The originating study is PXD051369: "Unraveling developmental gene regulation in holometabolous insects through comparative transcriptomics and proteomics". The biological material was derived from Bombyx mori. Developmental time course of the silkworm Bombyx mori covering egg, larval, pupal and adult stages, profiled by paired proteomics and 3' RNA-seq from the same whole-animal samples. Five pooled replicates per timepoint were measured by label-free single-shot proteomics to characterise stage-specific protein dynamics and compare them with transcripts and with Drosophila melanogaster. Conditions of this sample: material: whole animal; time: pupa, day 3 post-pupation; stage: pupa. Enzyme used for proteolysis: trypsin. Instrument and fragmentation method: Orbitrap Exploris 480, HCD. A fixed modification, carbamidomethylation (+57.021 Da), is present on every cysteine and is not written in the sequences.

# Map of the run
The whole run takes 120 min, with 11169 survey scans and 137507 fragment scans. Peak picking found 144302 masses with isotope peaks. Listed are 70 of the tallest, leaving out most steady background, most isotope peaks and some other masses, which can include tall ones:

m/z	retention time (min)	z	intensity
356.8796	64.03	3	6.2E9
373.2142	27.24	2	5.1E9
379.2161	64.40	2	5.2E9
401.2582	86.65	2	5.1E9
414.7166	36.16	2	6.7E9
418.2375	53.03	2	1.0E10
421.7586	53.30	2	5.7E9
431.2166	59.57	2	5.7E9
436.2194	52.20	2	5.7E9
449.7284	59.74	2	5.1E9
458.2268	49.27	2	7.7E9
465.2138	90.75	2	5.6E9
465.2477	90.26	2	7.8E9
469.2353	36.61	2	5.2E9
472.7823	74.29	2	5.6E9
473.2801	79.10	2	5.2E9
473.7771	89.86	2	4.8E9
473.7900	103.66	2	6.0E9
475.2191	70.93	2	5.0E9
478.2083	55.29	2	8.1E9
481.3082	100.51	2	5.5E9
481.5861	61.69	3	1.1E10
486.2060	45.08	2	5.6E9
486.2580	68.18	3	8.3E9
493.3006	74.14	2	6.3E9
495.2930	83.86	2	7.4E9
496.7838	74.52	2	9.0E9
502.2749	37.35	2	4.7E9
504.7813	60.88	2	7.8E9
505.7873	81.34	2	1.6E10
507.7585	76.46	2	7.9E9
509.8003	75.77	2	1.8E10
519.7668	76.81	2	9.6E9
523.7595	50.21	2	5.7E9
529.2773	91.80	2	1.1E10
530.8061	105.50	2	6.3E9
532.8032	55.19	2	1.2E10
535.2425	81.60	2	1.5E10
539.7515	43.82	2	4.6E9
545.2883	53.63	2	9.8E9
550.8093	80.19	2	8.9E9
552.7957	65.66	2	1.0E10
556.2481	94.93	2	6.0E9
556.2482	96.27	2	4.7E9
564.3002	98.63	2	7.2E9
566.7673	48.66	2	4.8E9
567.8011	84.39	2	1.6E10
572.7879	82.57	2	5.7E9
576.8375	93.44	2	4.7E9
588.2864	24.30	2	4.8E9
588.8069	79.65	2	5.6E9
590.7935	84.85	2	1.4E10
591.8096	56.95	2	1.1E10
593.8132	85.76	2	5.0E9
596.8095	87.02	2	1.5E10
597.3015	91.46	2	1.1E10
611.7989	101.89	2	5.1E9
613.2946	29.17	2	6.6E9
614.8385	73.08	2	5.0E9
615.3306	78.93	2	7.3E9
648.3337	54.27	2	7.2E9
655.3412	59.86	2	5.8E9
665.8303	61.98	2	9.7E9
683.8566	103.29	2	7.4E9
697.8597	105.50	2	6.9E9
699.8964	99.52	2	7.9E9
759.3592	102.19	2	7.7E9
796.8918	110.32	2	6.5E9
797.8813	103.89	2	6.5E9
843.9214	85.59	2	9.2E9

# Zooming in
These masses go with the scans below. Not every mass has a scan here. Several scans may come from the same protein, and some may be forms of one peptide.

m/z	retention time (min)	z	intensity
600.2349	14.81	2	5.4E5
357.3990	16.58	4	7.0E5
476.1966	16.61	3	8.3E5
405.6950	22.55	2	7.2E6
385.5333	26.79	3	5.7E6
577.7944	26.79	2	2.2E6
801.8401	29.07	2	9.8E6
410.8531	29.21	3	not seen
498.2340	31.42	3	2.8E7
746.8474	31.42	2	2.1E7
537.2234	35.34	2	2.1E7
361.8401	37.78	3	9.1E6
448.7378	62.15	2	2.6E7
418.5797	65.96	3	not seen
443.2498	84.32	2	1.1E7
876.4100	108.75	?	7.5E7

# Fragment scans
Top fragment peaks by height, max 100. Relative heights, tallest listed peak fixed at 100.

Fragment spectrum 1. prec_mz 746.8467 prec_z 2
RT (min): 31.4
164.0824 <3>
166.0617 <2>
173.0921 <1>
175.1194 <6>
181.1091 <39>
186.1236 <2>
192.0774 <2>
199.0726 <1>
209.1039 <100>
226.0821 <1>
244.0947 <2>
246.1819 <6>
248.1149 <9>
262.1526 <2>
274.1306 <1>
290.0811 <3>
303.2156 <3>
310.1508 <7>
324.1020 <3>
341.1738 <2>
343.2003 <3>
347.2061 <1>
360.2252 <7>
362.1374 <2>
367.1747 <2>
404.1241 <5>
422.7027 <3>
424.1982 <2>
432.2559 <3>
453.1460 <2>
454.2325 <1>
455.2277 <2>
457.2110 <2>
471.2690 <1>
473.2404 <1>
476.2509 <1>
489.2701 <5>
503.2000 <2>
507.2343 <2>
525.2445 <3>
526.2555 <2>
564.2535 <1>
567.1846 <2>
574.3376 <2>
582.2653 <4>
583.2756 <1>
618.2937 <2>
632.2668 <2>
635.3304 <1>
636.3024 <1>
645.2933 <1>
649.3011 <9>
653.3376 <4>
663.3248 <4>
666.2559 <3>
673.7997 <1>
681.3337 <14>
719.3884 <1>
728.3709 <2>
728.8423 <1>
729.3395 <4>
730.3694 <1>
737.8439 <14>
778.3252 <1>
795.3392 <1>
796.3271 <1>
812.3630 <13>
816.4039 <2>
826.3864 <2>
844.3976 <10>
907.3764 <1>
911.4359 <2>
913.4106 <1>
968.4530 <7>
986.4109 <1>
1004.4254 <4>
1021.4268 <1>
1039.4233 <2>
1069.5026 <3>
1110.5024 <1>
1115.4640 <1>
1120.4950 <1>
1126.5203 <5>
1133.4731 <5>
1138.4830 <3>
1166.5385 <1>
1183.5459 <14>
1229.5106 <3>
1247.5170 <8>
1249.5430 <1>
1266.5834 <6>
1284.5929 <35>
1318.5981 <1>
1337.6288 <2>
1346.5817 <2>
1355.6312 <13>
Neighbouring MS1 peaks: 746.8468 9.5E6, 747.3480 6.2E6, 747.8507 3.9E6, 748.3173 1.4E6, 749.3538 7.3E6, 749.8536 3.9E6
Best hit: HATGGTGVYCENVK [99%]
Protein: Salivary cysteine-rich peptide (692973, Q2F5L7)
Assigned peaks: 246.1819 (y2 +VK); 360.2252 (y3 +N); 489.2701 (y4 +E); 649.3011 (y5 +C); 812.3630 (y6 +Y); 911.4359 (y7 +V); 968.4530 (y8 +G); 1069.5026 (y9 +T); 1126.5203 (y10 +G); 1183.5459 (y11 +G); 1284.5929 (y12 +T); 1355.6312 (y13 +A); 209.1039 (b2 +HA); 310.1508 (b3 +T); 367.1747 (b4 +G); 424.1982 (b5 +G); 525.2445 (b6 +T); 582.2653 (b7 +G); 681.3337 (b8 +V); 341.1738 (b8++); 844.3976 (b9 +Y); 422.7027 (b9++); 1004.4254 (b10 +C); 1133.4731 (b11 +E); 1247.5170 (b12 +N); 1346.5817 (b13 +V); 673.7997 (b13++); 343.2003 (y3-NH3); 632.2668 (y5-NH3); 795.3392 (y6-NH3); 583.2756 (y11-H2O++); 1266.5834 (y12-H2O); 1337.6288 (y13-H2O); 507.2343 (b6-H2O); 564.2535 (b7-H2O); 663.3248 (b8-H2O); 826.3864 (b9-H2O); 986.4109 (b10-H2O); 1115.4640 (b11-H2O); 1229.5106 (b12-H2O); 181.1091 (a2); 653.3376 (a8); 816.4039 (a9); 1318.5981 (a13); 737.8439 (precursor-H2O++); 173.0921 (internal AT); 226.0821 (internal EN-H2O); 244.0947 (internal EN); 290.0811 (internal CE); 324.1020 (internal YC); 404.1241 (internal CEN); 453.1460 (internal YCE); 567.1846 (internal YCEN)

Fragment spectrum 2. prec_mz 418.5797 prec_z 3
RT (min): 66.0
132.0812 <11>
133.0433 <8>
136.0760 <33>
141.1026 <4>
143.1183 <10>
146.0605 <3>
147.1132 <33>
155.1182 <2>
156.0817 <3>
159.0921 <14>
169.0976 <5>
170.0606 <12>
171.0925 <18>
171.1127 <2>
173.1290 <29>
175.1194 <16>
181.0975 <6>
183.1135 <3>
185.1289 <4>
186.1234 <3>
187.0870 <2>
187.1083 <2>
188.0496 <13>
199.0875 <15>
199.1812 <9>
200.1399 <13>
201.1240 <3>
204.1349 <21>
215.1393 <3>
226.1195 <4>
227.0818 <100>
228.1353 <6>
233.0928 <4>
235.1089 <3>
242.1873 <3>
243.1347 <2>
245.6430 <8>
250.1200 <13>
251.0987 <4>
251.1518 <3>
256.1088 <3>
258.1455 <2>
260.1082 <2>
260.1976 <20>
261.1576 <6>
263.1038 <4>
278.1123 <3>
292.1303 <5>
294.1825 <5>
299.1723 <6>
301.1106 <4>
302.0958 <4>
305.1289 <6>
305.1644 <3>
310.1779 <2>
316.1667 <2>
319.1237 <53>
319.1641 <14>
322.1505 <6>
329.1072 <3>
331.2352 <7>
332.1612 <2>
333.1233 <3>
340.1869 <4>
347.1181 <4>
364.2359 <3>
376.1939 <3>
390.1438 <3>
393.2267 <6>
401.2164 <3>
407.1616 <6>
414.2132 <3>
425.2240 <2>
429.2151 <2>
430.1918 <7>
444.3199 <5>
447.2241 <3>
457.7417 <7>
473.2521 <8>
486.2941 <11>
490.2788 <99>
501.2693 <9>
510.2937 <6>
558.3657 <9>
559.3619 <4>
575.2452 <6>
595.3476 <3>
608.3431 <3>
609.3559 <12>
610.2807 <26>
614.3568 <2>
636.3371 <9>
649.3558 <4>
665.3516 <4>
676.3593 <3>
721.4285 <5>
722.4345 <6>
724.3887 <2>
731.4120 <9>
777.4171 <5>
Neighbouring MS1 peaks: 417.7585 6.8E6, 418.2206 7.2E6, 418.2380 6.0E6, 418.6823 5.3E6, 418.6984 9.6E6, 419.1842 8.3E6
Best hit: ILLHYLPQEK [90%]
Protein: TBC1 domain family member 13 (A0A8R1WHY0)
Assigned peaks: 147.1132 (y1 +K); 501.2693 (y4 +PQE); 614.3568 (y5 +L); 777.4171 (y6 +Y); 457.7417 (y7++ +H); 258.1455 (y2-H2O); 199.1812 (a2); 136.0760 (immonium Y)

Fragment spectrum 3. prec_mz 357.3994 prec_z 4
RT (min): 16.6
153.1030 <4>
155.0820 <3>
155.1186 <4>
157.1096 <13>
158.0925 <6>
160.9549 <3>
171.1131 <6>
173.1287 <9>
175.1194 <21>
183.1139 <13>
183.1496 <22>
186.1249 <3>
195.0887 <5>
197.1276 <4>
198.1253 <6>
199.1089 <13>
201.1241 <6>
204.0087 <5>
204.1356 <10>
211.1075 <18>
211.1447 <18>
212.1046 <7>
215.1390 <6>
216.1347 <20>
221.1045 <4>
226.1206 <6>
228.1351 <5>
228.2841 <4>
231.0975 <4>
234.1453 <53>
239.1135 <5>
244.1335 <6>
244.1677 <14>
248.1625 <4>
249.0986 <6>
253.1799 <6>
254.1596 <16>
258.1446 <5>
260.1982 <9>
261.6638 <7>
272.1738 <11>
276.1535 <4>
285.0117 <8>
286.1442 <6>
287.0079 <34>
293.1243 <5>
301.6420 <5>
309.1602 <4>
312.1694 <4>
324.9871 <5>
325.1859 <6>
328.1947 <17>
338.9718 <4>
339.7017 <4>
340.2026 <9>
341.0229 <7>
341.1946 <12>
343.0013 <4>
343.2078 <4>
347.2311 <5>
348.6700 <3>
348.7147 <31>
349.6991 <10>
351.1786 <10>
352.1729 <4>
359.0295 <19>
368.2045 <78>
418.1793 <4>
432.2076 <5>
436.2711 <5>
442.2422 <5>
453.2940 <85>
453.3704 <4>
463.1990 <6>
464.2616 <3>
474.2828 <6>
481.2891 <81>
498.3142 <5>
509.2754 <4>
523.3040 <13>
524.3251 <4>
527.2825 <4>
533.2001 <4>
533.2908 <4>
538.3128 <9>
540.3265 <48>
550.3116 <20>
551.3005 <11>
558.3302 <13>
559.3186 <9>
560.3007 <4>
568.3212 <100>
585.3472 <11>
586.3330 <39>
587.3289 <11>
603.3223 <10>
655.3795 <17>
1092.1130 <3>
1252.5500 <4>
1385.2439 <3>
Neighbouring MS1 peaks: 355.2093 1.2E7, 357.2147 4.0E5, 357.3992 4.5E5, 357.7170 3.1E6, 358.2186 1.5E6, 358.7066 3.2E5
Best hit: CKEDYECTHGK [75%]
Protein: Salivary cysteine-rich peptide (692973, Q2F5L7), if the peptide is right
Assigned peaks: 204.1356 (y2 +GK); 341.1946 (y3 +H); 442.2422 (y4 +T); 301.6420 (y5++ +C); 418.1793 (b3 +CKE); 533.2001 (b4 +D); 186.1249 (y2-H2O); 293.1243 (y5-NH3++)

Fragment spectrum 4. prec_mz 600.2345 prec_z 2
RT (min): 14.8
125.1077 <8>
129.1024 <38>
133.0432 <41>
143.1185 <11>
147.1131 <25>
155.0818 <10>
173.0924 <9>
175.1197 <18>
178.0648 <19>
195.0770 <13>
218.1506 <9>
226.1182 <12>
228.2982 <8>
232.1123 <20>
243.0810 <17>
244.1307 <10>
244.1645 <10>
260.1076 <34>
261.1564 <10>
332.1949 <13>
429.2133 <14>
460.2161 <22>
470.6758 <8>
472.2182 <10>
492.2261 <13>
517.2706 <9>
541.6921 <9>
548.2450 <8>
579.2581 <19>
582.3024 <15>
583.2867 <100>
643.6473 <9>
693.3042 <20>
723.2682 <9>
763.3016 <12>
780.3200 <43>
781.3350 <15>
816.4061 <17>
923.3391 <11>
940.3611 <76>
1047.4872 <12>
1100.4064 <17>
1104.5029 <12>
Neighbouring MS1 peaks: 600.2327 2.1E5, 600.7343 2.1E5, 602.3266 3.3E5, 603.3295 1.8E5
Best hit: VCCSNSCNAK [99%]
Protein: Salivary cysteine-rich peptide (692973, Q2F5L7)
Assigned peaks: 147.1131 (y1 +K); 218.1506 (y2 +A); 332.1949 (y3 +N); 492.2261 (y4 +C); 579.2581 (y5 +S); 693.3042 (y6 +N); 940.3611 (y8 +CS); 1100.4064 (y9 +C); 260.1076 (b2 +VC); 129.1024 (y1-H2O); 763.3016 (y7-NH3); 923.3391 (y8-NH3); 541.6921 (y9-H2O++); 232.1123 (a2); 133.0432 (immonium C(cam))

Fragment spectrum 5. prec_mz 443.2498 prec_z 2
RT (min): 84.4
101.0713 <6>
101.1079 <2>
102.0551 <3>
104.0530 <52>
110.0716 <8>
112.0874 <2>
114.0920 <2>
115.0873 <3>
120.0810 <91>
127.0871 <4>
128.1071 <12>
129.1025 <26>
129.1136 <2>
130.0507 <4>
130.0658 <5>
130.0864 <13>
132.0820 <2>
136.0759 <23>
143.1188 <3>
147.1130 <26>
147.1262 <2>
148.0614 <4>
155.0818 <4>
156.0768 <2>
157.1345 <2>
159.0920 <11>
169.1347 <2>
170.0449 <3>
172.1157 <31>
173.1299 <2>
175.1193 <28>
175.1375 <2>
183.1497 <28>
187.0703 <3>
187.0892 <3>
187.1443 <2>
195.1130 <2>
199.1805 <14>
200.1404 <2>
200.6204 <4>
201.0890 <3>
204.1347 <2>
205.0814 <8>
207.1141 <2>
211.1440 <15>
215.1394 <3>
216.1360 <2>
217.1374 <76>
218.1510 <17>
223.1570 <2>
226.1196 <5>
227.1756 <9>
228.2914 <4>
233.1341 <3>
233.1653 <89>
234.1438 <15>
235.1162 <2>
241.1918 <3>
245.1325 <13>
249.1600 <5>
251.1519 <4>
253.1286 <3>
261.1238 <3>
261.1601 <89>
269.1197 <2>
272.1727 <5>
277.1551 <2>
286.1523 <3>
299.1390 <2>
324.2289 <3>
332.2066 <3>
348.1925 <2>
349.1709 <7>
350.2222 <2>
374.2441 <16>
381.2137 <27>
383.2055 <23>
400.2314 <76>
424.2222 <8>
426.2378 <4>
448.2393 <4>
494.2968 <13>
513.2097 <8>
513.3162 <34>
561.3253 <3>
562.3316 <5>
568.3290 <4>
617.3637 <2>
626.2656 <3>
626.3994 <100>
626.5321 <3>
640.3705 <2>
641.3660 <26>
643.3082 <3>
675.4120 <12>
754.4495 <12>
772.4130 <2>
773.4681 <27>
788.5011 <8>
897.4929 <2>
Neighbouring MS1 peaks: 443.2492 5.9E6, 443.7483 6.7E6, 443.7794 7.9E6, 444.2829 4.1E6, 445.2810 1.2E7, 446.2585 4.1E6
Best hit: MLFLYAK [99%]
Protein: TBC1 domain family member 13 (A0A8R1WHY0)
Assigned peaks: 147.1130 (y1 +K); 218.1510 (y2 +A); 381.2137 (y3 +Y); 494.2968 (y4 +L); 641.3660 (y5 +F); 754.4495 (y6 +L); 245.1325 (b2 +ML); 129.1025 (y1-H2O); 130.0864 (y1-NH3); 200.1404 (y2-H2O); 217.1374 (a2); 348.1925 (internal LYA); 374.2441 (internal LFL); 424.2222 (internal FLY); 101.1079 (immonium K); 104.0530 (immonium M); 120.0810 (immonium F); 136.0759 (immonium Y)

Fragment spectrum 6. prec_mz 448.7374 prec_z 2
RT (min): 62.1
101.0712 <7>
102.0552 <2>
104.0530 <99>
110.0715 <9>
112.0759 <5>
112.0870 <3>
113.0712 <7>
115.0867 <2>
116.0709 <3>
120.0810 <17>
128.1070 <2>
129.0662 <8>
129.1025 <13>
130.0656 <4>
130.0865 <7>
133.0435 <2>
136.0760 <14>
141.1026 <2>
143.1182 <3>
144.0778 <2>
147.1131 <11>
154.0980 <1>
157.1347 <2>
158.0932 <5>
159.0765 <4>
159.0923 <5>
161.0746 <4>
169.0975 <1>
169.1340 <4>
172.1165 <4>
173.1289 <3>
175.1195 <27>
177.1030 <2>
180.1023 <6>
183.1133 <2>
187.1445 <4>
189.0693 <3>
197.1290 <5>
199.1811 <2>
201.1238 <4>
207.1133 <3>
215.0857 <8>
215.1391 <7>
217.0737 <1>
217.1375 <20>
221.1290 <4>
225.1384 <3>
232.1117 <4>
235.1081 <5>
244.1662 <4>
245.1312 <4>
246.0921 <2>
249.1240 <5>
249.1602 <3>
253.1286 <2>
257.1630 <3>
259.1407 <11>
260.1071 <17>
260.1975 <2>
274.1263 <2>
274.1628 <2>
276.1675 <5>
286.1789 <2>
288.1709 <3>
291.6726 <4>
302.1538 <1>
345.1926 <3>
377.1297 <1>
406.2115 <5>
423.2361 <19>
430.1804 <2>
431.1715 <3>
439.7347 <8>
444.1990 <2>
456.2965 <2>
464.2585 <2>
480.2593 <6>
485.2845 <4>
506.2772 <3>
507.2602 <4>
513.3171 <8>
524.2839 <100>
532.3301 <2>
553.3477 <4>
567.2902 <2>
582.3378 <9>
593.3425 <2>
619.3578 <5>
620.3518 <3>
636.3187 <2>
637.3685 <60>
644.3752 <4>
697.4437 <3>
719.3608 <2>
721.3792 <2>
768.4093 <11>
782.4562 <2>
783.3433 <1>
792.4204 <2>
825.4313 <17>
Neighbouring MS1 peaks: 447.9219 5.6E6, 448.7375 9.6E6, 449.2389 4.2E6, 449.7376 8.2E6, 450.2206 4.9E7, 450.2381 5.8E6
Best hit: AGMITFTR [99%]
Protein: Alcohol dehydrogenase (101745470, A0A8R2AH85)
Assigned peaks: 175.1195 (y1 +R); 276.1675 (y2 +T); 423.2361 (y3 +F); 524.2839 (y4 +T); 637.3685 (y5 +I); 768.4093 (y6 +M); 825.4313 (y7 +G); 129.0662 (b2 +AG); 260.1071 (b3 +M); 158.0932 (y1-NH3); 259.1407 (y2-NH3); 406.2115 (y3-NH3); 506.2772 (y4-H2O); 507.2602 (y4-NH3); 619.3578 (y5-H2O); 101.0712 (a2); 232.1117 (a3); 439.7347 (precursor-H2O++); 161.0746 (internal GM-CO); 187.1445 (internal IT-CO); 189.0693 (internal GM); 197.1290 (internal IT-H2O); 215.1391 (internal IT); 217.1375 (internal MI-CO); 221.1290 (internal TF-CO); 245.1312 (internal MI); 249.1240 (internal TF); 302.1538 (internal GMI); 104.0530 (immonium M); 112.0870 (immonium R-NH3); 120.0810 (immonium F)

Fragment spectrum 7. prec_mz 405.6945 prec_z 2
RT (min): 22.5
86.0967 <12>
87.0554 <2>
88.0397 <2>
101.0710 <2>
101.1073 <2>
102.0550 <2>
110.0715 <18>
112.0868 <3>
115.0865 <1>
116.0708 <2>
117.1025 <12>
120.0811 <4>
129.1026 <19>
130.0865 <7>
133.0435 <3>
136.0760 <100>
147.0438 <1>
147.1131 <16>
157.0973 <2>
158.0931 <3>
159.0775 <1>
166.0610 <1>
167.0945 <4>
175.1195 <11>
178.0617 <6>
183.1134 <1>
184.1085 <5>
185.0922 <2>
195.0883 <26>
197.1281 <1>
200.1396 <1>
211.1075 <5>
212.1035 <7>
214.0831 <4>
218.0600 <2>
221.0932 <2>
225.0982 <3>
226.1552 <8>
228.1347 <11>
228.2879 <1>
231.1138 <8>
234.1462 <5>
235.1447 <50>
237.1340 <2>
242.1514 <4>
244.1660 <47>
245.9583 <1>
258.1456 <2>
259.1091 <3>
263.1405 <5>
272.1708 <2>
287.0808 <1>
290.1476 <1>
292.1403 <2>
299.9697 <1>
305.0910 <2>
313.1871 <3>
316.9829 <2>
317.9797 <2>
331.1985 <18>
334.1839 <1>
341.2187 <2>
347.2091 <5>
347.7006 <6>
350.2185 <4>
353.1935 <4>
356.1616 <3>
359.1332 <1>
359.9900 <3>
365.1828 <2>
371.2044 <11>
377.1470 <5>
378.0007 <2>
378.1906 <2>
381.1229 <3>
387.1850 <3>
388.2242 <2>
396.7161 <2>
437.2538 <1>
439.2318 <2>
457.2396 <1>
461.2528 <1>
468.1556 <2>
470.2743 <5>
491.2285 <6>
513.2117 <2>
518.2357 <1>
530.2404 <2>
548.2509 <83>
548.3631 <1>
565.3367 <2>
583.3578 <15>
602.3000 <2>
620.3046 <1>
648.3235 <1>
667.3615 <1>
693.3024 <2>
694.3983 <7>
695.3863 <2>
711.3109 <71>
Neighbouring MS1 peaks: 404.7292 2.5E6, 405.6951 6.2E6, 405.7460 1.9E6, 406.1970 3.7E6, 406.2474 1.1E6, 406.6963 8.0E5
Best hit: VYGCSPK [99%]
Protein: Salivary cysteine-rich peptide (692973, Q2F5L7)
Assigned peaks: 147.1131 (y1 +K); 244.1660 (y2 +P); 331.1985 (y3 +S); 491.2285 (y4 +C); 548.2509 (y5 +G); 711.3109 (y6 +Y); 356.1616 (y6++); 263.1405 (b2 +VY); 129.1026 (y1-H2O); 130.0865 (y1-NH3); 226.1552 (y2-H2O); 313.1871 (y3-H2O); 530.2404 (y5-H2O); 693.3024 (y6-H2O); 235.1447 (a2); 157.0973 (internal SP-CO); 185.0922 (internal SP); 218.0600 (internal GC); 221.0932 (internal YG); 287.0808 (internal GCS-H2O); 305.0910 (internal GCS); 381.1229 (internal YGC); 468.1556 (internal YGCS); 101.1073 (immonium K); 133.0435 (immonium C(cam)); 136.0760 (immonium Y)

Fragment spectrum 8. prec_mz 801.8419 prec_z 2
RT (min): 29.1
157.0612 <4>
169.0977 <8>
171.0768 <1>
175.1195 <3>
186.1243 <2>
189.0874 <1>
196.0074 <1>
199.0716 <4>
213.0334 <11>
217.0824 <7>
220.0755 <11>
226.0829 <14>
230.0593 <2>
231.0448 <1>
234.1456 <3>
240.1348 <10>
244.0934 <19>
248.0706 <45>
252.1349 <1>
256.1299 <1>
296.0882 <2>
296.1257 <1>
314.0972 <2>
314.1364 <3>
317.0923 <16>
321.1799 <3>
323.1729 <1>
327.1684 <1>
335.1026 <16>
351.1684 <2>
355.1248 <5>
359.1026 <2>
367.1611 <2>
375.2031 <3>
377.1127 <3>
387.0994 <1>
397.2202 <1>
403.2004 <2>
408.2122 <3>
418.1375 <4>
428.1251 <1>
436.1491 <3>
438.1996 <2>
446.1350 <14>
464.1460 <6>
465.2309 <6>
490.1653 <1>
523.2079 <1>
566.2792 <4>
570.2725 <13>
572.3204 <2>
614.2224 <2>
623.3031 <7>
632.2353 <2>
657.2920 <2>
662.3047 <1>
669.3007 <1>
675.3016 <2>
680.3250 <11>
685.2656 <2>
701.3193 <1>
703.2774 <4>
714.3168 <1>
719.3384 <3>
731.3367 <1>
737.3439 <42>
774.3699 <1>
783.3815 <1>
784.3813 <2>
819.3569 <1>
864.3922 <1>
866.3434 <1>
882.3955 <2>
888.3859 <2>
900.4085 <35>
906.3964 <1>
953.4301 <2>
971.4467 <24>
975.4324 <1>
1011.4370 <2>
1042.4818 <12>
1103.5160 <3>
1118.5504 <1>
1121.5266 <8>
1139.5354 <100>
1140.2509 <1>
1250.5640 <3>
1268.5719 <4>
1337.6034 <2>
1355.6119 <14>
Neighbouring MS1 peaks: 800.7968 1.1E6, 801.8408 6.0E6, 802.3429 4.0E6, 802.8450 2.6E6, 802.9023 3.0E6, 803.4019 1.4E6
Best hit: SCSEPAAYGGGTGSSSK [99%]
Protein: Salivary cysteine-rich peptide (692973, Q2F5L7)
Assigned peaks: 234.1456 (y2 +SK); 321.1799 (y3 +S); 408.2122 (y4 +S); 465.2309 (y5 +G); 566.2792 (y6 +T); 623.3031 (y7 +G); 680.3250 (y8 +G); 737.3439 (y9 +G); 900.4085 (y10 +Y); 971.4467 (y11 +A); 1042.4818 (y12 +A); 1139.5354 (y13 +P); 570.2725 (y13++); 1268.5719 (y14 +E); 1355.6119 (y15 +S); 248.0706 (b2 +SC); 335.1026 (b3 +S); 464.1460 (b4 +E); 632.2353 (b6 +PA); 703.2774 (b7 +A); 866.3434 (b8 +Y); 719.3384 (y9-H2O); 882.3955 (y10-H2O); 953.4301 (y11-H2O); 1121.5266 (y13-H2O); 1250.5640 (y14-H2O); 1337.6034 (y15-H2O); 669.3007 (y15-H2O++); 230.0593 (b2-H2O); 317.0923 (b3-H2O); 446.1350 (b4-H2O); 614.2224 (b6-H2O); 685.2656 (b7-H2O); 220.0755 (a2); 436.1491 (a4); 169.0977 (internal PA); 189.0874 (internal SE-CO); 199.0716 (internal SE-H2O); 217.0824 (internal SE); 240.1348 (internal PAA); 296.1257 (internal SEP-H2O); 314.1364 (internal SEP); 359.1026 (internal CSE-H2O); 377.1127 (internal CSE); 403.2004 (internal PAAY)

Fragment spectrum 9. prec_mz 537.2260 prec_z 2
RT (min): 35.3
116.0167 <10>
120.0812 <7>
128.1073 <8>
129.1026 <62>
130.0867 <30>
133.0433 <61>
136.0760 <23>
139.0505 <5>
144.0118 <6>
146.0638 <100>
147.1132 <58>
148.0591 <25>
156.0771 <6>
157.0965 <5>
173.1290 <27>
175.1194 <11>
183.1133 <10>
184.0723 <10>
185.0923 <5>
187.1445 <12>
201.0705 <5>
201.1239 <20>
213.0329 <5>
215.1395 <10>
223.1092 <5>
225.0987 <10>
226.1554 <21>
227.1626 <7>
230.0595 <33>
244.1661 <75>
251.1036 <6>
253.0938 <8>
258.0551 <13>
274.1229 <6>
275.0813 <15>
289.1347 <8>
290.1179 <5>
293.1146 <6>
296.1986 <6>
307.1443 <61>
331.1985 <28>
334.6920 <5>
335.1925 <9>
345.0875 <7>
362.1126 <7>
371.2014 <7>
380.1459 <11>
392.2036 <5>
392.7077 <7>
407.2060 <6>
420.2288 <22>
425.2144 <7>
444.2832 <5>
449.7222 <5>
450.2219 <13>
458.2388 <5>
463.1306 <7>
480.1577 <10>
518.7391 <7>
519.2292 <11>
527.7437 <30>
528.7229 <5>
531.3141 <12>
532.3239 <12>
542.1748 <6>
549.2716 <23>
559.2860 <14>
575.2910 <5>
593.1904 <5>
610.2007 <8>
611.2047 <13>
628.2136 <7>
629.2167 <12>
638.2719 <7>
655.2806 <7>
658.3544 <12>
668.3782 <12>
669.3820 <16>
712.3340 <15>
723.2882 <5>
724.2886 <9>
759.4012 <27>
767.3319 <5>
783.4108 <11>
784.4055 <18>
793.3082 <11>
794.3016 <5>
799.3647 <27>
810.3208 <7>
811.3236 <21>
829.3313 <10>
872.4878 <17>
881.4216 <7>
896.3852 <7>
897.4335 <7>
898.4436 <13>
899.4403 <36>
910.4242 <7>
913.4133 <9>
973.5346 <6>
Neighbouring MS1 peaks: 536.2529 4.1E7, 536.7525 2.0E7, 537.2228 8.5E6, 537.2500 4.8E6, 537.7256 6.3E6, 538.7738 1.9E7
Best hit: CNSYEICK [99%]
Protein: Salivary cysteine-rich peptide (692973, Q2F5L7)
Assigned peaks: 147.1132 (y1 +K); 307.1443 (y2 +C); 420.2288 (y3 +I); 549.2716 (y4 +E); 712.3340 (y5 +Y); 799.3647 (y6 +S); 913.4133 (y7 +N); 275.0813 (b2 +CN); 362.1126 (b3 +S); 129.1026 (y1-H2O); 130.0867 (y1-NH3); 289.1347 (y2-H2O); 290.1179 (y2-NH3); 896.3852 (y7-NH3); 258.0551 (b2-NH3); 345.0875 (b3-NH3); 133.0433 (a1); 380.1459 (internal SYE); 136.0760 (immonium Y)
Likely interfering peptide: VTLTVTSHSK/2 at m/z 536.80, with 201.1239 (b2); 458.2388 (y4); 559.2860 (y5); 658.3544 (y6); 759.4012 (y7); 872.4878 (y8); 973.5346 (y9)

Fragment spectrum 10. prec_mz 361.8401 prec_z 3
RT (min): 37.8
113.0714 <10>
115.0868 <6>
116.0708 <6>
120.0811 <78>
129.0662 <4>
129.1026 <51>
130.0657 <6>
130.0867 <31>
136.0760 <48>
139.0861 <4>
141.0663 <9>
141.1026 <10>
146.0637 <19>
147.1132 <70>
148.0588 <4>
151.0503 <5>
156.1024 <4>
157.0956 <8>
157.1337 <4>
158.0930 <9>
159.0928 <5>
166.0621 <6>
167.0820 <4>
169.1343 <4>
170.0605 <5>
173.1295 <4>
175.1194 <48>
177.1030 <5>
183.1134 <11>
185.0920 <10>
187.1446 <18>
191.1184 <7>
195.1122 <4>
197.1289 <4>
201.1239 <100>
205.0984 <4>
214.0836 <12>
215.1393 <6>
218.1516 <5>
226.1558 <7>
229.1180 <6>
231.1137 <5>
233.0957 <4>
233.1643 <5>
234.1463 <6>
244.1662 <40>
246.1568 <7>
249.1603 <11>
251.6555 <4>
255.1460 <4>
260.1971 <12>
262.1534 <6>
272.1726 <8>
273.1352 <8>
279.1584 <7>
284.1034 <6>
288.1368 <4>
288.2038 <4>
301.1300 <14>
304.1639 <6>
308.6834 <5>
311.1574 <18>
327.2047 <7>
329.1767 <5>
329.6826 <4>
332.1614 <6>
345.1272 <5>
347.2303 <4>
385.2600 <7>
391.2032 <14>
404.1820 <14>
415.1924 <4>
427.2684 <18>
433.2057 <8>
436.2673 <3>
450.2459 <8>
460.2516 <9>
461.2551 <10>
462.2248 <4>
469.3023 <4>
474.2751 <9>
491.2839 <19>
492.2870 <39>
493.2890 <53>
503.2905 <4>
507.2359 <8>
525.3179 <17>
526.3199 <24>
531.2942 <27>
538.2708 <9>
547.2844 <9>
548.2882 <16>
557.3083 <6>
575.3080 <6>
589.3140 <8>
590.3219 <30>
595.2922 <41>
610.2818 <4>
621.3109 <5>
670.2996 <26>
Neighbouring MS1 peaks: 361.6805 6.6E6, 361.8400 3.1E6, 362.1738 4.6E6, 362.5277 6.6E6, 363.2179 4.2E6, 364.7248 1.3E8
Best hit: LYHYNMSR [90%]
Protein: Alcohol dehydrogenase (101745470, A0A8R2AH85)
Assigned peaks: 175.1194 (y1 +R); 262.1534 (y2 +S); 507.2359 (y4 +NM); 670.2996 (y5 +Y); 404.1820 (y6++ +H); 158.0930 (y1-NH3); 249.1603 (a2); 136.0760 (immonium Y)

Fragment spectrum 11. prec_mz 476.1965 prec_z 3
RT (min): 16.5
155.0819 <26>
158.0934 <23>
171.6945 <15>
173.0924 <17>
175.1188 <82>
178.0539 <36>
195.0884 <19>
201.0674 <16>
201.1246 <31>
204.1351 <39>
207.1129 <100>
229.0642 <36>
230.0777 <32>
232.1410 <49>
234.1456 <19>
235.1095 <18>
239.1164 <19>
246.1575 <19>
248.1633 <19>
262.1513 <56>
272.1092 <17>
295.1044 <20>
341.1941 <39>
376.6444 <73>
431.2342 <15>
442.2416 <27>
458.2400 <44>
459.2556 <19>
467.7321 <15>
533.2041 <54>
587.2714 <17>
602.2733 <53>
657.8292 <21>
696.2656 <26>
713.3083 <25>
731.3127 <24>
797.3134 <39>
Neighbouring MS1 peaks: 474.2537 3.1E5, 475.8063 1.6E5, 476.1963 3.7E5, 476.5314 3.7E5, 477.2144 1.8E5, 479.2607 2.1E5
Best hit: CKEDYECTHGK [99%]
Protein: Salivary cysteine-rich peptide (692973, Q2F5L7)
Assigned peaks: 204.1351 (y2 +GK); 341.1941 (y3 +H); 442.2416 (y4 +T); 602.2733 (y5 +C); 731.3127 (y6 +E); 533.2041 (b4); 696.2656 (b5 +Y); 713.3083 (y6-H2O); 272.1092 (b2-NH3)

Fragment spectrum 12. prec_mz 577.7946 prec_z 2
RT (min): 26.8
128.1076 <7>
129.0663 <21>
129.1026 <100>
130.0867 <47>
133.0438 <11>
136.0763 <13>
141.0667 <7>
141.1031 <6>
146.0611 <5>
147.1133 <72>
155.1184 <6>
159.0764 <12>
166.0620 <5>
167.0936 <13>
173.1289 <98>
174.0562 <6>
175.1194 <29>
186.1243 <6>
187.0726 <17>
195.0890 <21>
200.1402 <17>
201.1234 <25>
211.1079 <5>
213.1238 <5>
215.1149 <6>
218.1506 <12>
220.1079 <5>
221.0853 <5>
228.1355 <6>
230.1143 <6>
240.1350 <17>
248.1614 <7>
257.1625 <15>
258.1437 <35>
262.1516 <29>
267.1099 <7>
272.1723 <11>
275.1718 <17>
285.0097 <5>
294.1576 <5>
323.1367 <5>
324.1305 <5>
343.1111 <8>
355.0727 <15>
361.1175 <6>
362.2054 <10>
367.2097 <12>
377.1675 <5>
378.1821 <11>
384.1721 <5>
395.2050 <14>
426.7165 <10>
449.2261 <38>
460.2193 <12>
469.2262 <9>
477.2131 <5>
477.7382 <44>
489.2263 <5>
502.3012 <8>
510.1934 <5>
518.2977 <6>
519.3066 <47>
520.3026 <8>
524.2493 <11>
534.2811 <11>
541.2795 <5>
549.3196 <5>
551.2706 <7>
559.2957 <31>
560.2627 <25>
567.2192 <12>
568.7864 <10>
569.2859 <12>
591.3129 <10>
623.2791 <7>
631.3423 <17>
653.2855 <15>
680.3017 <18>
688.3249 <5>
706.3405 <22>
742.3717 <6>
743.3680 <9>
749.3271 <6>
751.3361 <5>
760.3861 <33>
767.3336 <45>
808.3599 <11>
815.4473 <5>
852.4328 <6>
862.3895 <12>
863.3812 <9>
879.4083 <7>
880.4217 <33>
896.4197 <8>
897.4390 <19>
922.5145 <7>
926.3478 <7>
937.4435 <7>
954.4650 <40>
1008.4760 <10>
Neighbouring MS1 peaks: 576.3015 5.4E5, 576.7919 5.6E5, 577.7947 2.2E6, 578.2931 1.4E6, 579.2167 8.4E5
Best hit: SLGHEENLQK [99%]
Protein: Alcohol dehydrogenase (101745470, A0A8R2AH85)
Assigned peaks: 147.1133 (y1 +K); 275.1718 (y2 +Q); 502.3012 (y4 +NL); 631.3423 (y5 +E); 760.3861 (y6 +E); 897.4390 (y7 +H); 449.2261 (y7++); 954.4650 (y8 +G); 477.7382 (y8++); 534.2811 (y9++ +L); 201.1234 (b2 +SL); 258.1437 (b3 +G); 395.2050 (b4 +H); 524.2493 (b5 +E); 653.2855 (b6 +E); 767.3336 (b7 +N); 384.1721 (b7++); 880.4217 (b8 +L); 1008.4760 (b9 +Q); 129.1026 (y1-H2O); 130.0867 (y1-NH3); 257.1625 (y2-H2O); 742.3717 (y6-H2O); 743.3680 (y6-NH3); 937.4435 (y8-NH3); 469.2262 (y8-NH3++); 240.1350 (b3-H2O); 749.3271 (b7-H2O); 863.3812 (b8-NH3); 173.1289 (a2); 367.2097 (a4); 568.7864 (precursor-H2O++); 569.2859 (precursor-NH3++); 167.0936 (internal GH-CO); 195.0890 (internal GH); 200.1402 (internal NL-CO); 228.1355 (internal NL); 267.1099 (internal HE); 324.1305 (internal GHE); 510.1934 (internal HEEN)

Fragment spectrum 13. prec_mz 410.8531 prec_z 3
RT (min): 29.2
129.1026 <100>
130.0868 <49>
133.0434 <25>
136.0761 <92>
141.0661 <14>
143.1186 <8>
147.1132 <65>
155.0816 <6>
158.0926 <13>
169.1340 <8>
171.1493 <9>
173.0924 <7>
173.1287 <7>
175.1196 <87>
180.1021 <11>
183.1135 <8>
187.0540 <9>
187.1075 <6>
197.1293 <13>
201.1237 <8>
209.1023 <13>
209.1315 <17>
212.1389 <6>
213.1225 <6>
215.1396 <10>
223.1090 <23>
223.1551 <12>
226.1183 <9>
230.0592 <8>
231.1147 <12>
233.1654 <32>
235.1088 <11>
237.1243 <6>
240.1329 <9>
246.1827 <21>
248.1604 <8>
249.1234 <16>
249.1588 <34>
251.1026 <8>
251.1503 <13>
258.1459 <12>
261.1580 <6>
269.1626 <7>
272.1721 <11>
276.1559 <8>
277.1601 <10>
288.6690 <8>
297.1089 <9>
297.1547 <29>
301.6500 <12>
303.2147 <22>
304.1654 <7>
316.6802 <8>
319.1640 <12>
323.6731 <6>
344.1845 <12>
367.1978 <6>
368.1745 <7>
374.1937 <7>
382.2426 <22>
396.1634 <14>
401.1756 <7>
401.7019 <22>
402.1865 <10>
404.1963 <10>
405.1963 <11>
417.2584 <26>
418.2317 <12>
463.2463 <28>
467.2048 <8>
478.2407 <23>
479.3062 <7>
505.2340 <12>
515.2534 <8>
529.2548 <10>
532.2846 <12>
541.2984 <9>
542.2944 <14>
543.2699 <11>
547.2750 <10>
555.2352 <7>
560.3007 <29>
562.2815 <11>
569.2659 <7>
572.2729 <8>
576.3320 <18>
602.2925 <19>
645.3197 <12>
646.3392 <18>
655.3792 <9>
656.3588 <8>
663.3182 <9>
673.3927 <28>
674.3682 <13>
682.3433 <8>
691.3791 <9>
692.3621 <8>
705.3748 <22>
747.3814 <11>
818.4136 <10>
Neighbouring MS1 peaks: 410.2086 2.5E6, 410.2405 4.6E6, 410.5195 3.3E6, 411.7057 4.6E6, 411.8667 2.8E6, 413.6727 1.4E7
Best hit: CNSYEICKR as its M+1 isotope [99%]
Protein: Salivary cysteine-rich peptide (692973, Q2F5L7)
Assigned peaks: 175.1196 (y1 +R); 303.2147 (y2 +K); 463.2463 (y3 +C); 576.3320 (y4 +I); 288.6690 (y4++); 705.3748 (y5 +E); 478.2407 (y7++ +SY); 319.1640 (y7+++); 158.0926 (y1-NH3); 344.1845 (y5-H2O++); 133.0434 (a1); 136.0761 (immonium Y)

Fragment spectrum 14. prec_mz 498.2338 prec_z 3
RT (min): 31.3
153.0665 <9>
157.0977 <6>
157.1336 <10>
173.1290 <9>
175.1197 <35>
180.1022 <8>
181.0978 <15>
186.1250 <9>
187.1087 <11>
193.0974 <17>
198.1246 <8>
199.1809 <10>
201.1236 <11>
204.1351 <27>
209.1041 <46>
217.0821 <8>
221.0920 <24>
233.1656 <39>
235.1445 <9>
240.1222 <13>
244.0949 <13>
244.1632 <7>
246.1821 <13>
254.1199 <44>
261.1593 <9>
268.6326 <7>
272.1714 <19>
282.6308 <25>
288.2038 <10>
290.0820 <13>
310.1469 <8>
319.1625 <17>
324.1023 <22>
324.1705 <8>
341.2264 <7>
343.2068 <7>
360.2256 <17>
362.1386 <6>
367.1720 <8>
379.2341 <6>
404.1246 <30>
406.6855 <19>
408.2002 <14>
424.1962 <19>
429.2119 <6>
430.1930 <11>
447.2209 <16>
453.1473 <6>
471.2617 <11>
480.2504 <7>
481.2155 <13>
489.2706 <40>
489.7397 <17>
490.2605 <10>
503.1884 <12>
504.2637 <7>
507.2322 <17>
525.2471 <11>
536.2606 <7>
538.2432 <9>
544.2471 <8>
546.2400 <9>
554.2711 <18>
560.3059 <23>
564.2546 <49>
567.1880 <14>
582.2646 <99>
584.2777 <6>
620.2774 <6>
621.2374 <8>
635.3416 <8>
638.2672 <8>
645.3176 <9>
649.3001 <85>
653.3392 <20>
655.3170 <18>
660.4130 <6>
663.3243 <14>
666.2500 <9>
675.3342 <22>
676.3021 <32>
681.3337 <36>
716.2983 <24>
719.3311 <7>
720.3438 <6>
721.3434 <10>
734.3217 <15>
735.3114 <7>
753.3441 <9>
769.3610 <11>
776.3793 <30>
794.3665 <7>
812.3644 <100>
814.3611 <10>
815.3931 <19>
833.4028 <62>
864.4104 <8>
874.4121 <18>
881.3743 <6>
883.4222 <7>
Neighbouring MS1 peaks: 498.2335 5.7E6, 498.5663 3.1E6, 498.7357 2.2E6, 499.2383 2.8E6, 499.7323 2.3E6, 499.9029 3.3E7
Same neutral mass as scan 1, at another charge and at about the same time. Recurring here: that scan's b6, b7, b8, y2, y3, y4, y5 and y6.
Best hit: HATGGTGVYCENVK [99%]
Protein: Salivary cysteine-rich peptide (692973, Q2F5L7)
Assigned peaks: 246.1821 (y2 +VK); 360.2256 (y3 +N); 489.2706 (y4 +E); 649.3001 (y5 +C); 812.3644 (y6 +Y); 406.6855 (y6++); 209.1041 (b2 +HA); 367.1720 (b4 +TG); 424.1962 (b5 +G); 525.2471 (b6 +T); 582.2646 (b7 +G); 681.3337 (b8 +V); 471.2617 (y4-H2O); 507.2322 (b6-H2O); 254.1199 (b6-H2O++); 564.2546 (b7-H2O); 282.6308 (b7-H2O++); 663.3243 (b8-H2O); 554.2711 (a7); 653.3392 (a8); 404.1246 (internal CEN); 453.1473 (internal YCE); 567.1880 (internal YCEN)

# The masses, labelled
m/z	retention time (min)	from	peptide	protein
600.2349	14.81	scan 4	VCCSNSCNAK	Salivary cysteine-rich peptide (Q2F5L7)
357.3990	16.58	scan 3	CKEDYECTHGK (uncertain)	Salivary cysteine-rich peptide (Q2F5L7), if the peptide is right
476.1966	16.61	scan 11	CKEDYECTHGK	Salivary cysteine-rich peptide (Q2F5L7)
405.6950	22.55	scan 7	VYGCSPK	Salivary cysteine-rich peptide (Q2F5L7)
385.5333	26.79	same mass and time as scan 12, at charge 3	SLGHEENLQK	Alcohol dehydrogenase (A0A8R2AH85)
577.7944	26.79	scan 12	SLGHEENLQK	Alcohol dehydrogenase (A0A8R2AH85)
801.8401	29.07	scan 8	SCSEPAAYGGGTGSSSK	Salivary cysteine-rich peptide (Q2F5L7)
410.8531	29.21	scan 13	CNSYEICKR as its M+1 isotope	Salivary cysteine-rich peptide (Q2F5L7)
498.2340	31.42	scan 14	HATGGTGVYCENVK	Salivary cysteine-rich peptide (Q2F5L7)
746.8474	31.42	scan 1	HATGGTGVYCENVK	Salivary cysteine-rich peptide (Q2F5L7)
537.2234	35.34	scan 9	CNSYEICK	Salivary cysteine-rich peptide (Q2F5L7)
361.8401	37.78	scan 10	LYHYNMSR	Alcohol dehydrogenase (A0A8R2AH85)
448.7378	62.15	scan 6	AGMITFTR	Alcohol dehydrogenase (A0A8R2AH85)
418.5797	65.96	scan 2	ILLHYLPQEK	TBC1 domain family member 13 (A0A8R1WHY0)
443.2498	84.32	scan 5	MLFLYAK	TBC1 domain family member 13 (A0A8R1WHY0)
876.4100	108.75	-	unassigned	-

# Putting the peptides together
- Scans 1, 4, 7, 8, 9, 11, 13 and 14: 7 peptides of Salivary cysteine-rich peptide (692973, Q2F5L7). These scans cover residues 32-99 of its 111 residues. Scan 3 may belong here too.
- Scans 2 and 5: 2 peptides of TBC1 domain family member 13 (A0A8R1WHY0). These scans cover residues 46-55 and 199-205 of its 384 residues.
- Scans 6, 10 and 12: 3 peptides of Alcohol dehydrogenase (101745470, A0A8R2AH85). These scans cover residues 113-120 and 151-168 of its 247 residues.